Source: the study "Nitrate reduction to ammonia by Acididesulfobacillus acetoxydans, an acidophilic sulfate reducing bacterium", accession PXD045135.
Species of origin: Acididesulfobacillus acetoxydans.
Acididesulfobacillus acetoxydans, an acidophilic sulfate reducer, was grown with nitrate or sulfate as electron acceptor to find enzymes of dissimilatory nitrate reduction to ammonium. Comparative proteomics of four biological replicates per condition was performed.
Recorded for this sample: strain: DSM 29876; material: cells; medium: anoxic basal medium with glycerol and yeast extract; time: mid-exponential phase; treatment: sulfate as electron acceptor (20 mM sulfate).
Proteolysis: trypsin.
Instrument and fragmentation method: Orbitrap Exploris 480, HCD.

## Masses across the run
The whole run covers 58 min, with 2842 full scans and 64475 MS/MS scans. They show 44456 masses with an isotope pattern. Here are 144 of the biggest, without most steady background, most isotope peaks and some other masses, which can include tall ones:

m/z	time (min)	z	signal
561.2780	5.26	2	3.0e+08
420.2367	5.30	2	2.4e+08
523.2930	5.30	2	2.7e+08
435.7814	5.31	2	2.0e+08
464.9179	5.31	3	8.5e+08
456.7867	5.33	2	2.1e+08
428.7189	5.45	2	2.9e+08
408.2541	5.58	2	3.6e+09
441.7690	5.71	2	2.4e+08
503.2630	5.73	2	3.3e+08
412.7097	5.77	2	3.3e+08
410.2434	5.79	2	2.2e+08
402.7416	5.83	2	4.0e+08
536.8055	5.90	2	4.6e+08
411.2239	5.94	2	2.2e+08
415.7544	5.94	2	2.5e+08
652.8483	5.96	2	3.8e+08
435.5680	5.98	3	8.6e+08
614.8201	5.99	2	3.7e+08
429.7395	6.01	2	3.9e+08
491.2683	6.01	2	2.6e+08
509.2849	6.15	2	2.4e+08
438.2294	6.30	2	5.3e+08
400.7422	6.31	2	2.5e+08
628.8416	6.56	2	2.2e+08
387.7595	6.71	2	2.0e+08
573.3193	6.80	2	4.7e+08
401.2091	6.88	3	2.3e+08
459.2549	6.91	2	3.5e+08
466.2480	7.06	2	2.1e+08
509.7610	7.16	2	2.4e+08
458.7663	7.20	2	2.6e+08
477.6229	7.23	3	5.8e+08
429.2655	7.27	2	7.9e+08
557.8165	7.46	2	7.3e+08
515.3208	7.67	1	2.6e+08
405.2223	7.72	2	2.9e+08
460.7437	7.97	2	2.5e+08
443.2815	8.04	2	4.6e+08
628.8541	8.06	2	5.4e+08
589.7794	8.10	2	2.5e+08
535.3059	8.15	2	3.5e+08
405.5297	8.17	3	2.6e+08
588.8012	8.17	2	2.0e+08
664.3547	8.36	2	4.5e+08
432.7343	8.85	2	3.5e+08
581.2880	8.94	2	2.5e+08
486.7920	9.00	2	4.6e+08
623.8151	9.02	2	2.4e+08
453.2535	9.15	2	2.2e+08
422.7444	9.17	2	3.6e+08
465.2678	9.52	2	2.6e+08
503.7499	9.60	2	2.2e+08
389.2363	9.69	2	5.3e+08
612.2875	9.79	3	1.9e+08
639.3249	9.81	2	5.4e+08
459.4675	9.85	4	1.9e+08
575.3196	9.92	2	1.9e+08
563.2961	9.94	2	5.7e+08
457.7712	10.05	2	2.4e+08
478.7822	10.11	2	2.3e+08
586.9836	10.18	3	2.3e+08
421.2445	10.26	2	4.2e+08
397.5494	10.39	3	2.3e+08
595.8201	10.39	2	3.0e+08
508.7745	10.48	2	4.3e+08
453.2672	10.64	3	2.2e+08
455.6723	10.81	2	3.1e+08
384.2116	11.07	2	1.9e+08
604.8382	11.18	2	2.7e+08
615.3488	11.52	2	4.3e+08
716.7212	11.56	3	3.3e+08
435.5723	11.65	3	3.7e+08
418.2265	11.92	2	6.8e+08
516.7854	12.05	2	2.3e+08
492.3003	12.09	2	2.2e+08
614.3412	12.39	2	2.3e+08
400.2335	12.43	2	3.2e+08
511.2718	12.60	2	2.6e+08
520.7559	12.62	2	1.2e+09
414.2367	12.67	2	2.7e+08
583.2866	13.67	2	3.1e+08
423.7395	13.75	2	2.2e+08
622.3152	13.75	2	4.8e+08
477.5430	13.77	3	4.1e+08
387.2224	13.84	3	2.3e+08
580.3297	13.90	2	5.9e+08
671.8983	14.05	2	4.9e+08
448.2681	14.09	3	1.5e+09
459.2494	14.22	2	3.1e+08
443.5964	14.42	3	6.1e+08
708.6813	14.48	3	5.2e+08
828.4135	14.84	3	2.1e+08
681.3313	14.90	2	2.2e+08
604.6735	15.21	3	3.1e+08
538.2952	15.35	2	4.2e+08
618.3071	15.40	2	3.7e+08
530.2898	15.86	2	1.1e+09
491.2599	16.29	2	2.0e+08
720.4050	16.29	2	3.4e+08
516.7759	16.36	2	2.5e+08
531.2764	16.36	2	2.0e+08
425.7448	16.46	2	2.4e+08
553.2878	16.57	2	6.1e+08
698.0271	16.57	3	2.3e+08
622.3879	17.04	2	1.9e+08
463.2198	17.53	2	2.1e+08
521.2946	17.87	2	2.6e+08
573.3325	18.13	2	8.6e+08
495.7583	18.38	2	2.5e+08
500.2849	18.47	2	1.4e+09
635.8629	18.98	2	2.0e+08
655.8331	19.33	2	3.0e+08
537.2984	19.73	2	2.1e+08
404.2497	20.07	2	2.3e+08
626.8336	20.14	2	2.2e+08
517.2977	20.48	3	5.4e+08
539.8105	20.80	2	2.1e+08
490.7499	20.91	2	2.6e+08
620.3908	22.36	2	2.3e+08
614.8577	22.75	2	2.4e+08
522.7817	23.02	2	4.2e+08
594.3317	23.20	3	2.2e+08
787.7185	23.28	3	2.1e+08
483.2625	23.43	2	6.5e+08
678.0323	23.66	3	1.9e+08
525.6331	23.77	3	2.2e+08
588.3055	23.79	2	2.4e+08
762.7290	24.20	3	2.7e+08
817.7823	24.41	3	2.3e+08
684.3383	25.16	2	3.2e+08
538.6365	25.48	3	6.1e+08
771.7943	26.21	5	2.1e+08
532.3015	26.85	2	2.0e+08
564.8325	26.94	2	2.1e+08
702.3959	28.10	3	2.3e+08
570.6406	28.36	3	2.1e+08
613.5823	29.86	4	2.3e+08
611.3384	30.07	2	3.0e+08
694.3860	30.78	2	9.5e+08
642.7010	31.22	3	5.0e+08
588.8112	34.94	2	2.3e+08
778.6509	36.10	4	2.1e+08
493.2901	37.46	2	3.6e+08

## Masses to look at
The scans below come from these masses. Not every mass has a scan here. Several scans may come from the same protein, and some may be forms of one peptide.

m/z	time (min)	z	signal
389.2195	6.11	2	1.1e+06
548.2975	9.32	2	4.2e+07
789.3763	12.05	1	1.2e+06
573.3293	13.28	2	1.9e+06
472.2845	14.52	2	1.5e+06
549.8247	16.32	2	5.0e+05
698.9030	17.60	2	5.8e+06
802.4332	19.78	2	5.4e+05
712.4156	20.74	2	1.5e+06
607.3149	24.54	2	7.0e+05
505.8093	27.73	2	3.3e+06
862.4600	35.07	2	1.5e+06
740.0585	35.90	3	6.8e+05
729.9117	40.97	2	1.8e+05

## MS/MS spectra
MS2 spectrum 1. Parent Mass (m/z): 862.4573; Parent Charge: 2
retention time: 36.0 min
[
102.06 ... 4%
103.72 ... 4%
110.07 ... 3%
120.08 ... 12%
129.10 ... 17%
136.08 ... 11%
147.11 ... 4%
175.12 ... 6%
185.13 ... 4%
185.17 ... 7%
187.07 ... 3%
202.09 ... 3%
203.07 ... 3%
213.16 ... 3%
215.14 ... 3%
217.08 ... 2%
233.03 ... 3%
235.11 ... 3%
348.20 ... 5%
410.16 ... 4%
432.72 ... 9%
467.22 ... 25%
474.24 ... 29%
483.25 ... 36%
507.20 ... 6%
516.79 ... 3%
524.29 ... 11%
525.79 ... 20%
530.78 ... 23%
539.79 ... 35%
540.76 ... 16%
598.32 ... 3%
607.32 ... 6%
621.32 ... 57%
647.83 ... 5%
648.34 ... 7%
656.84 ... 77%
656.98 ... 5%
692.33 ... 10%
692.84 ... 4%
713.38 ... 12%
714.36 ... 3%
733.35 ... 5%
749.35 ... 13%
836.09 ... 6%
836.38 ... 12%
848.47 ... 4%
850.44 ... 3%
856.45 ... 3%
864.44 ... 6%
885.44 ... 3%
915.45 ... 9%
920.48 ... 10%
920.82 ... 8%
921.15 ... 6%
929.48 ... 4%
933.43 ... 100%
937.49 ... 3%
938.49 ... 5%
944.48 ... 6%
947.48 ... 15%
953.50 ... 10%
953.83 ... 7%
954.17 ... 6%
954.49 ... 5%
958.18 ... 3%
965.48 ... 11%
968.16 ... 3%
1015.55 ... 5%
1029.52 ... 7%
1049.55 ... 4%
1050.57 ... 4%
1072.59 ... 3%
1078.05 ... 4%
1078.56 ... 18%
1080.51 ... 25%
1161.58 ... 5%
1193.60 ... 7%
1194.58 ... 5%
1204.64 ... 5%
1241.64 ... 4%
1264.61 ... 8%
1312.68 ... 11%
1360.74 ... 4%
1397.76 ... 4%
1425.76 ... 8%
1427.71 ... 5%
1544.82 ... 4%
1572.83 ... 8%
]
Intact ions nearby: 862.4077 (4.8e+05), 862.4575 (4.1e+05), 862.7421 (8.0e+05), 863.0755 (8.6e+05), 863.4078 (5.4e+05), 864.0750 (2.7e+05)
Candidates, best first: unknown

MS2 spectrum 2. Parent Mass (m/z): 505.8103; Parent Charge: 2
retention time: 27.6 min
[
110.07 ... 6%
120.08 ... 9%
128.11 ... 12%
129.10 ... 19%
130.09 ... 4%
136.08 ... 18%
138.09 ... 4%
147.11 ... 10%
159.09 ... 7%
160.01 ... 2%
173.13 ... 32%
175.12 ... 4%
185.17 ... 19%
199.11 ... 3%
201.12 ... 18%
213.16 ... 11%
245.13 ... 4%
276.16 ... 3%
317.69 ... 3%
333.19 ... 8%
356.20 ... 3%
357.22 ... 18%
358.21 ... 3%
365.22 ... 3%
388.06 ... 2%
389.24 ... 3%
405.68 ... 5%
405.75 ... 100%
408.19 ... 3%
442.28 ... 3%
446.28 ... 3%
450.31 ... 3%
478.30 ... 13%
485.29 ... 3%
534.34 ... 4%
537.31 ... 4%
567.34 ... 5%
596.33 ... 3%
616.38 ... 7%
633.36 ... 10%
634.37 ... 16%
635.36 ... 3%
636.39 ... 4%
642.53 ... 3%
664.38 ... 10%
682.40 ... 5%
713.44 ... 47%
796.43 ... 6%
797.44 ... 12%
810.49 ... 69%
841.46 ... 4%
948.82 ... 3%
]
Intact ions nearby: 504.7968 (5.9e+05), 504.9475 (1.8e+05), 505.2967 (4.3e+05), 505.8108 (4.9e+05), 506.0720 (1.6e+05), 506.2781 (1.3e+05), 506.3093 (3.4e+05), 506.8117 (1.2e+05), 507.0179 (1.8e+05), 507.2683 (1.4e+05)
Candidates, best first:
1. VTPPGLLWK (99%)
Peak labels: 129.10 [y1-H2O], 130.09 [y1-NH3], 147.11 [y1], 159.09 [immonium W], 173.13 [a2], 199.11 [int. TP], 201.12 [b2], 333.19 [y2], 357.22 [y6++], 365.22 [int. PPGL], 405.75 [y7++], 446.28 [y3], 478.30 [int. PPGLL], 616.38 [y5], 664.38 [int. PPGLLW], 713.44 [y6], 810.49 [y7]

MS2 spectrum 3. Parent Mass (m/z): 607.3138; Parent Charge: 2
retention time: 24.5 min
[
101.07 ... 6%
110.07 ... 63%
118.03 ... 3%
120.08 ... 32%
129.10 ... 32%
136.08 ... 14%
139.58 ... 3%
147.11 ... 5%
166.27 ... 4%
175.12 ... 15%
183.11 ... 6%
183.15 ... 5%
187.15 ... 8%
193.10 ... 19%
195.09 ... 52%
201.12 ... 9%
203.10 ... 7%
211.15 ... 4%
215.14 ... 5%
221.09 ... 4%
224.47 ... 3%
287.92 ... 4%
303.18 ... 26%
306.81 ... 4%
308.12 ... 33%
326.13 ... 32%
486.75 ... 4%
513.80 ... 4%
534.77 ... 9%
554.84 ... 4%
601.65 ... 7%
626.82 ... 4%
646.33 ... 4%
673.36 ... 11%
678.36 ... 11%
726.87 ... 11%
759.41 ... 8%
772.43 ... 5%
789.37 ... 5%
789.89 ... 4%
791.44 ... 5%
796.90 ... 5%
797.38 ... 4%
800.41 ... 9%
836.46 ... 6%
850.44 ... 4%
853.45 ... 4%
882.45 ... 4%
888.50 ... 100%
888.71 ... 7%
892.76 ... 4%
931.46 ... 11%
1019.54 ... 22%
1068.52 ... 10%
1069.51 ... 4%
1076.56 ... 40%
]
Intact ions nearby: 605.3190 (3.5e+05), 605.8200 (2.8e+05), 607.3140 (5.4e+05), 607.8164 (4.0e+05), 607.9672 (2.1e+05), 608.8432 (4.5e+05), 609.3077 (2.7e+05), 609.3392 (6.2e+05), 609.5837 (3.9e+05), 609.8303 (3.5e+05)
Candidates, best first:
1. HGMPLFLDGAR (99%)
Peak labels: 110.07 [immonium H], 120.08 [immonium F], 175.12 [y1], 183.15 [int. PL-CO], 195.09 [b2], 211.15 [int. PL], 303.18 [y3], 308.12 [b3-H2O], 326.13 [b3], 678.36 [y6], 791.44 [y7], 888.50 [y8], 1019.54 [y9], 1076.56 [y10]
Probably mixed in: GYFAEALHGDLSQQQR, 3+, precursor 607.30. Ions: 221.09 [b2], 646.33 [y5], 759.41 [y6], 931.46 [y8], 1068.52 [y9]

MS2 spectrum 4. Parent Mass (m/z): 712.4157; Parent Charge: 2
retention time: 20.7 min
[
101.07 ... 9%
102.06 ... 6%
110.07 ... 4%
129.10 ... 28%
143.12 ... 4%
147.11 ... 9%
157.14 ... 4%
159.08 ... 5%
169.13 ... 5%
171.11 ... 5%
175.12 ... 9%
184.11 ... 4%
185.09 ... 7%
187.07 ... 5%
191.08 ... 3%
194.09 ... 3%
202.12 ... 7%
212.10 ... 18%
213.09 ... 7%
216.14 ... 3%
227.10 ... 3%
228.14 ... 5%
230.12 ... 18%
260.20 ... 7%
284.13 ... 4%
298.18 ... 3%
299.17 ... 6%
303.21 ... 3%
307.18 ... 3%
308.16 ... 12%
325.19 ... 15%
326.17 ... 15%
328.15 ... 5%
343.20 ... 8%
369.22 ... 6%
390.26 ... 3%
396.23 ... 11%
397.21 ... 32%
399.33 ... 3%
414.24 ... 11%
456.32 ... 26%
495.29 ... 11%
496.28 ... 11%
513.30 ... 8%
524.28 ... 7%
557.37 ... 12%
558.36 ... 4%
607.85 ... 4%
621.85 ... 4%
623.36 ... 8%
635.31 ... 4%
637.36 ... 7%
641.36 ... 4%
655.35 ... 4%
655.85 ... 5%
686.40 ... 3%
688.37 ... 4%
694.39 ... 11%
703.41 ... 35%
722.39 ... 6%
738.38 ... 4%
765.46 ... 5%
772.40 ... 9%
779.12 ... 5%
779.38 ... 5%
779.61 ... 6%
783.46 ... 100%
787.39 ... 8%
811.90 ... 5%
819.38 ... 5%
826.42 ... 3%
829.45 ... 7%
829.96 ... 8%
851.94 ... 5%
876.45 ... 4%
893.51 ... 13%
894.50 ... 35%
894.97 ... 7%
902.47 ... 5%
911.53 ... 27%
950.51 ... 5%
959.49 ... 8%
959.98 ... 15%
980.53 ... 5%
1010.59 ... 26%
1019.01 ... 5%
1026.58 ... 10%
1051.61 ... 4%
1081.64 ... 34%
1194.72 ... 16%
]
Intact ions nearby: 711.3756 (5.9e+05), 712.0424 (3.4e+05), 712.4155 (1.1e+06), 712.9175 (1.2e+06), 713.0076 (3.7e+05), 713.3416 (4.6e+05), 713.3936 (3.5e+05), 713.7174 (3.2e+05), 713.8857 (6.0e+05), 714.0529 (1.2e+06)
Candidates, best first:
1. QTIAVQPETPVLK (99%)
Peak labels: 101.07 [a1], 102.06 [immonium E], 129.10 [y1-H2O], 143.12 [int. AV-CO], 147.11 [y1], 171.11 [int. AV], 202.12 [a2], 212.10 [b2-H2O], 213.09 [b2-NH3], 227.10 [int. PE], 228.14 [int. VQ], 230.12 [b2], 260.20 [y2], 298.18 [int. TPV], 299.17 [int. AVQ], 325.19 [b3-H2O], 326.17 [b3-NH3], 328.15 [int. PET], 343.20 [b3], 396.23 [b4-H2O], 397.21 [b4-NH3], 414.24 [b4], 456.32 [y4], 495.29 [b5-H2O], 496.28 [b5-NH3], 513.30 [b5], 524.28 [int. PETPV], 557.37 [y5], 623.36 [b6-H2O], 637.36 [int. PETPVL], 641.36 [b6], 703.41 [p-H2O++], 765.46 [y7-H2O], 783.46 [y7], 893.51 [y8-H2O], 894.50 [y8-NH3], 911.53 [y8], 950.51 [b9-H2O], 1010.59 [y9], 1081.64 [y10], 1194.72 [y11]

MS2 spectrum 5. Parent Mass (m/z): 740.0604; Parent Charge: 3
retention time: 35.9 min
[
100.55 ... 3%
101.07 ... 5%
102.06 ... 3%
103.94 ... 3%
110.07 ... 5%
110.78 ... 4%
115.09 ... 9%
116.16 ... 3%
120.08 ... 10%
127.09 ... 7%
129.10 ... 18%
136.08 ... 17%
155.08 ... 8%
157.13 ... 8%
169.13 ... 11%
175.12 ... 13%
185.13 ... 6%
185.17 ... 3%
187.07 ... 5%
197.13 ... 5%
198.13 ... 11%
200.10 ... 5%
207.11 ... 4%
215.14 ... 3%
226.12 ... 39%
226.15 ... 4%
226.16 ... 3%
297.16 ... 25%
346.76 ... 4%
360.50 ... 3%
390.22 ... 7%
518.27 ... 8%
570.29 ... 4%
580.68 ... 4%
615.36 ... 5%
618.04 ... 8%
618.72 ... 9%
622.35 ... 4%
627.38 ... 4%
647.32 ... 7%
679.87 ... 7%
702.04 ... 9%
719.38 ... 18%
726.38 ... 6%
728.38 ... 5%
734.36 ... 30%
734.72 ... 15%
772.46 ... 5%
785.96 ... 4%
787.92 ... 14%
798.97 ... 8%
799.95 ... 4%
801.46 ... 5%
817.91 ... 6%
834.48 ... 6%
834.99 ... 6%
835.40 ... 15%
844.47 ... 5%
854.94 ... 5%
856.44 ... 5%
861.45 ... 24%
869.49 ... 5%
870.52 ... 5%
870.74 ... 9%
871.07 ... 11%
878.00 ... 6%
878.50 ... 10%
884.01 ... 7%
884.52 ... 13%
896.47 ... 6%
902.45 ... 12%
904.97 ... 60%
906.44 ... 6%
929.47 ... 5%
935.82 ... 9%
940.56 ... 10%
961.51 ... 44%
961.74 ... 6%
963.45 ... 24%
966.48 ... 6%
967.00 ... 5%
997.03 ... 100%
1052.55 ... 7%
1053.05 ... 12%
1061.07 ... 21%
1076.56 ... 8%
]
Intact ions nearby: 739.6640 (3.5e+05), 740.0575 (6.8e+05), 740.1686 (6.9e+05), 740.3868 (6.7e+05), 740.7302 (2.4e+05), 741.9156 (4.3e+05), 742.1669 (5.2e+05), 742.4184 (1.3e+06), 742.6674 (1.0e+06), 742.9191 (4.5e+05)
Candidates, best first:
1. PQALSFSEELTEVQSQLRR (99%)
Peak labels: 101.07 [immonium Q], 102.06 [immonium E], 120.08 [immonium F], 157.13 [int. AL-CO], 175.12 [y1], 185.13 [int. AL], 198.13 [a2], 200.10 [int. QA], 215.14 [int. LT], 226.12 [b2], 297.16 [b3], 615.36 [y10++], 679.87 [y11++], 787.92 [y13++], 861.45 [y14++], 869.49 [y7-NH3], 896.47 [y15-NH3++], 904.97 [y15++], 961.51 [y16++], 997.03 [y17++], 1052.55 [y18-NH3++], 1053.05 [y18-NH3++ isotope], 1061.07 [y18++]
Probably mixed in: PVTLVKERFPSKVGEVILGATSEQGGTR, 4+, precursor 739.66. Ions: 197.13 [b2], 390.22 [y4], 647.32 [y6], 835.40 [y8], 963.45 [y10]

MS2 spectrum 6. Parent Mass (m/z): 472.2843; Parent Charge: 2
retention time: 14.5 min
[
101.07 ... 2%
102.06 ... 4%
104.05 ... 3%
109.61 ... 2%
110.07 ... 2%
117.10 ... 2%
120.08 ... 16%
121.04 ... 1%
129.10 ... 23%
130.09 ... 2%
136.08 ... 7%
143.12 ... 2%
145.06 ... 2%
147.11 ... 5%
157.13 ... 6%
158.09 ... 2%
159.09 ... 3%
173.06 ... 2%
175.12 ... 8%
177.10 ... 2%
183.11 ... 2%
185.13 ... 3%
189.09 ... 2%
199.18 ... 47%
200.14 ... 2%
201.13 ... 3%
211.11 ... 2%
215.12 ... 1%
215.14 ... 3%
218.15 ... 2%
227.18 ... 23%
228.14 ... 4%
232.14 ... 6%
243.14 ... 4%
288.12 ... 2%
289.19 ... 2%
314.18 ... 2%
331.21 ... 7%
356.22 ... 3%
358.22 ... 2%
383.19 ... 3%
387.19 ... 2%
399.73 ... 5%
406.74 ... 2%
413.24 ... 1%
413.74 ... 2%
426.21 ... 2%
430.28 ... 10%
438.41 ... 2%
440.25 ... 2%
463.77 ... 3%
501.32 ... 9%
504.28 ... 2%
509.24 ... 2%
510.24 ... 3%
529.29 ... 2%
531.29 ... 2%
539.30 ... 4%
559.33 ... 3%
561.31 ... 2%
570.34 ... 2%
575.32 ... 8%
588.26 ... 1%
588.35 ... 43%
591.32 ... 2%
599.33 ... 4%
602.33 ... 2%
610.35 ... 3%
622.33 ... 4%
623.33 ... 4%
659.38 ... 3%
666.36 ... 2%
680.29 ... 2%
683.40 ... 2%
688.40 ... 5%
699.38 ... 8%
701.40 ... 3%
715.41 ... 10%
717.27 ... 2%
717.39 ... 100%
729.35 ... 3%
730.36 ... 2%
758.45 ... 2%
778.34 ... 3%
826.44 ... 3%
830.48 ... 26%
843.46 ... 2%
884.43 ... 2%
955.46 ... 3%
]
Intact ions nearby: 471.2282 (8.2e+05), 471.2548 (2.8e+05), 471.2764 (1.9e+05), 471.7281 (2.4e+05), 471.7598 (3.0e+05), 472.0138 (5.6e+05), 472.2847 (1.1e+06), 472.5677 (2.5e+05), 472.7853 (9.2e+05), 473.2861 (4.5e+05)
Candidates, best first:
1. ILESAVVGR (99%)
Peak labels: 102.06 [immonium E], 158.09 [y1-NH3], 175.12 [y1], 199.18 [a2], 215.12 [y2-NH3], 215.14 [int. LE-CO], 227.18 [b2], 232.14 [y2], 243.14 [int. LE], 288.12 [int. ESA], 314.18 [y3-NH3], 331.21 [y3], 356.22 [b3], 387.19 [int. ESAV], 406.74 [y8-H2O++], 430.28 [y4], 463.77 [p-NH3++], 501.32 [y5], 570.34 [y6-H2O], 588.35 [y6], 699.38 [y7-H2O], 717.39 [y7], 830.48 [y8]
Probably mixed in: LAEVRGESPEKIASQAAK, 4+, precursor 471.76. Ions: 147.11 [y1], 185.13 [b2], 218.15 [y2], 289.19 [y3], 504.28 [y5], 575.32 [y6], 688.40 [y7]

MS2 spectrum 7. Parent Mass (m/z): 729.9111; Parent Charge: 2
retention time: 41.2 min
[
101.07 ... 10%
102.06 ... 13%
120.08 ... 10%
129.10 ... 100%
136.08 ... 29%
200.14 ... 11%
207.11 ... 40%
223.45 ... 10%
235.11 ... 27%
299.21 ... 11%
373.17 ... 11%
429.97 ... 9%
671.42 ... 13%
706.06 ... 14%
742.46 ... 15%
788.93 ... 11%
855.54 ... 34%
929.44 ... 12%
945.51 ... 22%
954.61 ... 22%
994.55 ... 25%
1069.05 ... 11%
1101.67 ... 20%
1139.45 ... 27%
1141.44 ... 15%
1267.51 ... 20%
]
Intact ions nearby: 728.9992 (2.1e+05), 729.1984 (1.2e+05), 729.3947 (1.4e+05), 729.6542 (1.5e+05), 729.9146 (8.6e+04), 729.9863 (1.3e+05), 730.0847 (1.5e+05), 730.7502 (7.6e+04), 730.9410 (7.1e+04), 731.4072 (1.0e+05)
Candidates, best first:
1. GDGQFVLAGNIIVR (90%)
Peak labels: 101.07 [immonium Q], 120.08 [immonium F], 671.42 [y6], 742.46 [y7], 855.54 [y8], 954.61 [y9], 1101.67 [y10]

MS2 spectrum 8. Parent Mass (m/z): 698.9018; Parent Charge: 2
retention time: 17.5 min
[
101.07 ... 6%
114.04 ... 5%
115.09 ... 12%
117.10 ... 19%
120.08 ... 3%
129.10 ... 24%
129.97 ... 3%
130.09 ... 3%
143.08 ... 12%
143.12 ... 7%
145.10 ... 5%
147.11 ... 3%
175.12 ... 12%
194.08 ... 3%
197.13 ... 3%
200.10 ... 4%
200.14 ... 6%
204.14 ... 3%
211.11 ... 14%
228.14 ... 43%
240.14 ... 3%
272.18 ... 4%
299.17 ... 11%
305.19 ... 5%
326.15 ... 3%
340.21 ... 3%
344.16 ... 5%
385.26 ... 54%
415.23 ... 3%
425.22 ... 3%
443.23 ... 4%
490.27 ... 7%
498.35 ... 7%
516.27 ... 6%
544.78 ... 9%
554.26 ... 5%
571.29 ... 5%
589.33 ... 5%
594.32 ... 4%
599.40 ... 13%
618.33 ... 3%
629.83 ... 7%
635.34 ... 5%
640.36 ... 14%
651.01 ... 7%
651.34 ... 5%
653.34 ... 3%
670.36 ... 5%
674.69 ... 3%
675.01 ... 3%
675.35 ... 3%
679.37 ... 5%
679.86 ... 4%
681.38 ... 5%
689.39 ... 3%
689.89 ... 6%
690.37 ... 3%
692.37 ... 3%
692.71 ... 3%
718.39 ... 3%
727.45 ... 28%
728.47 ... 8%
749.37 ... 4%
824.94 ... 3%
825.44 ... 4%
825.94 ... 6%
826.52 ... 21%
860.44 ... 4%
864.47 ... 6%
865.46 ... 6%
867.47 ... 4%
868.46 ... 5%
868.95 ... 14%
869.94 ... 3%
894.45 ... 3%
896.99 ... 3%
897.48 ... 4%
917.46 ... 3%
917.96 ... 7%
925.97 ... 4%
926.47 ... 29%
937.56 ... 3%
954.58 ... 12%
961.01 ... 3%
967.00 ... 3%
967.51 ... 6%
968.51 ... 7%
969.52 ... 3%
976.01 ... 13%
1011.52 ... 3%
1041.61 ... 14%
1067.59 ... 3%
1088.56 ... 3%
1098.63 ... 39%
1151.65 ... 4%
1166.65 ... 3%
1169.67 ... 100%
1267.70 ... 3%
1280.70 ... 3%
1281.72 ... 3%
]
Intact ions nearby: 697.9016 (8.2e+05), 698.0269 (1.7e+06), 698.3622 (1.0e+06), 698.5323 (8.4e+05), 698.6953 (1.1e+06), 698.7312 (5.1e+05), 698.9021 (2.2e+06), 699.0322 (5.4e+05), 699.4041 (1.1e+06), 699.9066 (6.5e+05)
Candidates, best first:
1. VQAGSQVQTIPLR (99%)
Peak labels: 101.07 [immonium Q], 175.12 [y1], 200.10 [int. QA], 200.14 [a2], 211.11 [b2-NH3], 228.14 [b2], 299.17 [b3], 344.16 [int. QAGS], 385.26 [y3], 415.23 [a5], 425.22 [b5-H2O], 443.23 [b5], 498.35 [y4], 554.26 [b6-NH3], 571.29 [b6], 599.40 [y5], 640.36 [y12-H2O++], 653.34 [b7-NH3], 670.36 [b7], 727.45 [y6], 826.52 [y7], 937.56 [y8-NH3], 954.58 [y8], 1041.61 [y9], 1098.63 [y10], 1151.65 [y11-H2O], 1169.67 [y11], 1280.70 [y12-NH3]
Probably mixed in: AAVDSGWREQKFQVGQTGK, 3+, precursor 698.02. Ions: 143.08 [b2], 147.11 [y1], 204.14 [y2], 305.19 [y3], 490.27 [y5], 589.33 [y6], 864.47 [y8]

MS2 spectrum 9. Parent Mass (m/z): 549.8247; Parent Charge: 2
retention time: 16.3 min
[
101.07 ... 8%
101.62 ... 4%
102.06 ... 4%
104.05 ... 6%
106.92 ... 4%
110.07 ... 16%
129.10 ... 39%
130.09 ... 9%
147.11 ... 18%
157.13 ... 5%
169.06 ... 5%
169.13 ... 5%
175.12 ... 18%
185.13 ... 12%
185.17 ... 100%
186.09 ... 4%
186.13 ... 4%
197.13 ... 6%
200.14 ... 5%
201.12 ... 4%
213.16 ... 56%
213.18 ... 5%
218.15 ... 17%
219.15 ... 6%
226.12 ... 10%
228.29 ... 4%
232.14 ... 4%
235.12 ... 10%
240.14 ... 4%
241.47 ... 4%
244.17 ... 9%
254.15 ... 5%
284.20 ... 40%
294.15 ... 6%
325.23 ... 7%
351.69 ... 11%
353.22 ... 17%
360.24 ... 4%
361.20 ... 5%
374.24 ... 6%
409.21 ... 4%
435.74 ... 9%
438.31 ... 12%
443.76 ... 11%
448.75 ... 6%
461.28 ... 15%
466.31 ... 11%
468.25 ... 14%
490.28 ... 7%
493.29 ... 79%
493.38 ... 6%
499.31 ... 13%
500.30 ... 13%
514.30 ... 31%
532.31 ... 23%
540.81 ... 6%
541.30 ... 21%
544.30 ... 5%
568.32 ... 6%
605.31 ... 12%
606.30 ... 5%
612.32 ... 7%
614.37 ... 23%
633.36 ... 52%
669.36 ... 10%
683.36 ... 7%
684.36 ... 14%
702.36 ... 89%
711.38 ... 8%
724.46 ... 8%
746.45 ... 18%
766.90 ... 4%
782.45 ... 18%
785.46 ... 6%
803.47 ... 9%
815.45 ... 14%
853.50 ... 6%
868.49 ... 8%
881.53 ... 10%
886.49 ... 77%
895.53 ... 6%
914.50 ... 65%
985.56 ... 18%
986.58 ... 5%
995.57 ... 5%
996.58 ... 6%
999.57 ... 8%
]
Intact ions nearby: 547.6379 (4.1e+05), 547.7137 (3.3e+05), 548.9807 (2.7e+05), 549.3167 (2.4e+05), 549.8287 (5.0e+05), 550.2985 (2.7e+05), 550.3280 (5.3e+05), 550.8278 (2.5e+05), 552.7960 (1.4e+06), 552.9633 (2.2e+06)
Candidates, best first:
1. VLALPHTYGK (99%)
Peak labels: 110.07 [immonium H], 129.10 [y1-H2O], 130.09 [y1-NH3], 147.11 [y1], 185.17 [a2], 213.16 [b2], 284.20 [b3], 294.15 [y5-H2O++], 351.69 [y6++], 468.25 [y4], 500.30 [y9++], 540.81 [p-H2O++], 541.30 [p-NH3++], 605.31 [y5], 684.36 [y6-H2O], 702.36 [y6], 815.45 [y7], 868.49 [y8-H2O], 886.49 [y8], 999.57 [y9]

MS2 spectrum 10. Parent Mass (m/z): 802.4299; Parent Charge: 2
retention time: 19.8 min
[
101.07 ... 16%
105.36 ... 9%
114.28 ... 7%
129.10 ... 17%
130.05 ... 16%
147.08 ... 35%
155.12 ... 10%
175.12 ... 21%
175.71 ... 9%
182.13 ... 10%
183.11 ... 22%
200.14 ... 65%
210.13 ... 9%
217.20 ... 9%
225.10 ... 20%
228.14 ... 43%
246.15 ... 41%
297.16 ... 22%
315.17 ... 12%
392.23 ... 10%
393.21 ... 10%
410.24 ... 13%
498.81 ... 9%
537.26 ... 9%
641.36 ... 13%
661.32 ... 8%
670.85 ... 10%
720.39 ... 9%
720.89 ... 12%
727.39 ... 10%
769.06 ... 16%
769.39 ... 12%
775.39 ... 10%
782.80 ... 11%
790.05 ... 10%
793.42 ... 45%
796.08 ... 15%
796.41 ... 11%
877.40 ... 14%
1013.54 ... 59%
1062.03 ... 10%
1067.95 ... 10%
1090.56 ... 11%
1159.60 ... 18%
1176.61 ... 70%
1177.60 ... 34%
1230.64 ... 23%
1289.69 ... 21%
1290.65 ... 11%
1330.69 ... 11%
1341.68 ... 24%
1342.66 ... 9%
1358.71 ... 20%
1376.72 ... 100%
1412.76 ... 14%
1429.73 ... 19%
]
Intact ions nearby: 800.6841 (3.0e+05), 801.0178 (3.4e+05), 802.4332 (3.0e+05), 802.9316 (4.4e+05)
Candidates, best first:
1. QVSIYSERPVAQVQ (99%)
Peak labels: 101.07 [a1], 130.05 [y1-NH3], 147.08 [y1], 200.14 [a2], 210.13 [b2-H2O], 228.14 [b2], 246.15 [y2], 297.16 [b3-H2O], 315.17 [b3], 410.24 [b4-H2O], 641.36 [y6], 661.32 [b6-NH3], 670.85 [b12-H2O++], 720.39 [b13-H2O++], 720.89 [b13-NH3++], 793.42 [p-H2O++], 1013.54 [y9], 1159.60 [b10], 1176.61 [y10], 1230.64 [b11], 1289.69 [y11], 1341.68 [b12-NH3], 1358.71 [b12], 1376.72 [y12]

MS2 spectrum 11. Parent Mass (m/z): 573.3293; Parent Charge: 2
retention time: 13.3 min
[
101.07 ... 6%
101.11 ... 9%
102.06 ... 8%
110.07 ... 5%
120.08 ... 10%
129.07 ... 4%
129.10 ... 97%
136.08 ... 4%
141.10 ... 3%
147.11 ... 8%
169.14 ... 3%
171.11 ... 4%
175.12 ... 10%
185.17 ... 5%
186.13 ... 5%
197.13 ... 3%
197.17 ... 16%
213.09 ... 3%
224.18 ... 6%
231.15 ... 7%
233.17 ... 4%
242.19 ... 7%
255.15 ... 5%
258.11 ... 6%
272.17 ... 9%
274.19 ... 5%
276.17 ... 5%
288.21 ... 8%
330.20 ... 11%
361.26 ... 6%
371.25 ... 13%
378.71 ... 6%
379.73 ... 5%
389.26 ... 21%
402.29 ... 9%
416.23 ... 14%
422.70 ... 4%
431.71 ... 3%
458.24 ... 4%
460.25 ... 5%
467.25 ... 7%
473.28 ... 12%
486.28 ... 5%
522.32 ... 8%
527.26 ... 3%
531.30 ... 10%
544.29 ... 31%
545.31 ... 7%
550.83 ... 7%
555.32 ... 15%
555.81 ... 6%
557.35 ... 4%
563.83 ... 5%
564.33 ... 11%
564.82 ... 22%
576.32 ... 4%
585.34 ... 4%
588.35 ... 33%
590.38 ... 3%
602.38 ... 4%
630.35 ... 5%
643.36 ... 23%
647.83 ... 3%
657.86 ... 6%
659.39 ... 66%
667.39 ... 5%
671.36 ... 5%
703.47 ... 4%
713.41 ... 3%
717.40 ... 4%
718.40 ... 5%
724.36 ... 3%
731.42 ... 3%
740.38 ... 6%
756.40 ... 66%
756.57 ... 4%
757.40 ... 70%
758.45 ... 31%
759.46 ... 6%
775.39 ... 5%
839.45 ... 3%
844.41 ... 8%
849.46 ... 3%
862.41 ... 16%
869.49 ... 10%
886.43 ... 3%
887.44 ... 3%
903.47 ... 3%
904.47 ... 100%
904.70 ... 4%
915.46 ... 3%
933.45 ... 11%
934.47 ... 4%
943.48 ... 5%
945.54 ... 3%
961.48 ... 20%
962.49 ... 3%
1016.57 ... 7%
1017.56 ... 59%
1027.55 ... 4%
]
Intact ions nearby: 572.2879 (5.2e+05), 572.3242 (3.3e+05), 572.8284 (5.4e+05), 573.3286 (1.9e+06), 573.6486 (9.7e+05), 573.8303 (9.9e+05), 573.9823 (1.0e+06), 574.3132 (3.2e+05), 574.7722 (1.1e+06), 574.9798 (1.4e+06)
Candidates, best first:
1. KLFNVQGSPR (99%)
Peak labels: 101.07 [immonium Q], 101.11 [a1], 120.08 [immonium F], 175.12 [y1], 224.18 [b2-H2O], 242.19 [b2], 255.15 [y2-NH3], 272.17 [y2], 361.26 [a3], 371.25 [b3-H2O], 389.26 [b3], 416.23 [y4], 486.28 [b9++], 527.26 [y5-NH3], 544.29 [y5], 564.82 [p-NH3++], 585.34 [b5-NH3], 643.36 [y6], 713.41 [b6-NH3], 740.38 [y7-NH3], 757.40 [y7], 887.44 [y8-NH3], 904.47 [y8], 1017.56 [y9]
Probably mixed in: KFIPADGGIAR, 2+, precursor 572.83. Ions: 276.17 [b2], 473.28 [y5], 557.35 [b5], 756.40 [y8], 869.49 [y9]

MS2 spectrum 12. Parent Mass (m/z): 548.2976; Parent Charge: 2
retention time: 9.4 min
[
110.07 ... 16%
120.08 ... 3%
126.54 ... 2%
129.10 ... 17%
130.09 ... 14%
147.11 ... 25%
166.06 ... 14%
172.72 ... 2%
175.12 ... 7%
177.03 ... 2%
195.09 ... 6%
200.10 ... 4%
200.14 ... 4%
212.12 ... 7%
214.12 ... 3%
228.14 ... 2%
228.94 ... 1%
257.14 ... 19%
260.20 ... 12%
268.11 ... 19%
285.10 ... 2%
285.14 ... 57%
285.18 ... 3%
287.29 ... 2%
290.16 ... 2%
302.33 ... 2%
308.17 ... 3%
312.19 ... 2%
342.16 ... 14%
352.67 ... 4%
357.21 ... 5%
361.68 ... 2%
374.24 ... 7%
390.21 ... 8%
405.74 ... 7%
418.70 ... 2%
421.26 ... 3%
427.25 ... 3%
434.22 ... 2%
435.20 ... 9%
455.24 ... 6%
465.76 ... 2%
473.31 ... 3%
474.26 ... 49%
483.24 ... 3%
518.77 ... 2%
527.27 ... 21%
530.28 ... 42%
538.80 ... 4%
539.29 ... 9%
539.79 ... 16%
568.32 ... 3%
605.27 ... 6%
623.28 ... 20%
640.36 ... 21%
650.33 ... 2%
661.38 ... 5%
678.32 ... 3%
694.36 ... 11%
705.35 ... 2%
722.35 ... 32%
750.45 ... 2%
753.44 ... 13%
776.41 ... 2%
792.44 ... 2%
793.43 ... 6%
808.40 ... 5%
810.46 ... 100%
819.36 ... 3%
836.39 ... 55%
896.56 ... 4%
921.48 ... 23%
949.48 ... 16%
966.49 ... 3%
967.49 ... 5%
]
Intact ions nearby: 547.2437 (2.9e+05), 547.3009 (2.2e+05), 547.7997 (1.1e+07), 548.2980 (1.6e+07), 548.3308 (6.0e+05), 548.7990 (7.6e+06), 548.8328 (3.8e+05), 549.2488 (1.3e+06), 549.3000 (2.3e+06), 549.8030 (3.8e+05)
Candidates, best first:
1. RYDSTVNLK (99%)
Peak labels: 129.10 [y1-H2O], 130.09 [y1-NH3], 147.11 [y1], 260.20 [y2], 352.67 [b6-H2O++], 357.21 [y3-NH3], 361.68 [b6++], 374.24 [y3], 418.70 [b7++], 435.20 [b3], 473.31 [y4], 539.29 [p-H2O++], 539.79 [p-NH3++], 605.27 [b5-H2O], 623.28 [b5], 694.36 [a6], 722.35 [b6], 776.41 [y7], 808.40 [a7], 819.36 [b7-NH3], 836.39 [b7], 921.48 [y8-H2O], 949.48 [b8]
Probably mixed in: FHGLLHSGAR, 2+, precursor 547.80. Ions: 175.12 [y1], 285.14 [b2], 342.16 [b3], 390.21 [y4], 527.27 [y5], 568.32 [b5], 640.36 [y6], 753.44 [y7], 810.46 [y8]

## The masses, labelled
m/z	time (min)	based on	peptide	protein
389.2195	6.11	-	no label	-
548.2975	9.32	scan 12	RYDSTVNLK	CBS domain (A0A8S0W586)
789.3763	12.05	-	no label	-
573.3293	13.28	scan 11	KLFNVQGSPR	HEPN domain (A0A8S0WMC2)
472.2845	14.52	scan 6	ILESAVVGR	ABC transporter (A0A8S0XW73)
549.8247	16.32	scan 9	VLALPHTYGK	Threonine aldolase (A0A8S0W994)
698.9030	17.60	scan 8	VQAGSQVQTIPLR	Peptidase S11 D-alanyl-D-alanine carboxypeptidase 1 (A0A8S0X190)
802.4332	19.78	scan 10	QVSIYSERPVAQVQ	rpmA
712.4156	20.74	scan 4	QTIAVQPETPVLK	CBS domain (A0A8S0W586)
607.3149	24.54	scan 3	HGMPLFLDGAR	Threonine aldolase (A0A8S0W994)
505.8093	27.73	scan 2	VTPPGLLWK	Peptidase S11 D-alanyl-D-alanine carboxypeptidase 1 (A0A8S0X190)
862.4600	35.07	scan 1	no label	-
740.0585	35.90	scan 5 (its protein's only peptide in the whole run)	PQALSFSEELTEVQSQLRR	Geranylgeranyl pyrophosphate synthase (A0A8S0X5K9) (rests on one peptide)
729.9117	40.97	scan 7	GDGQFVLAGNIIVR	rpmA

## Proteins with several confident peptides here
- Scans 2 and 8: 2 peptides of Peptidase S11 D-alanyl-D-alanine carboxypeptidase 1 (DEACI_0303, A0A8S0X190). These scans cover residues 385-397 and 402-410 of its 414 residues.
- Scans 3 and 9: 2 peptides of Threonine aldolase (DEACI_2812, A0A8S0W994). These scans cover residues 102-111 and 166-176 of its 341 residues.
- Scans 4 and 12: 2 peptides of CBS domain (DEACI_0209, A0A8S0W586). These scans cover residues 80-88 and 96-108 of its 151 residues.
- Scans 7 and 10: 2 peptides of Large ribosomal subunit protein bL27 (rpmA, A0A8S0WDP5). These scans cover residues 34-47 and 86-99 of its 99 residues.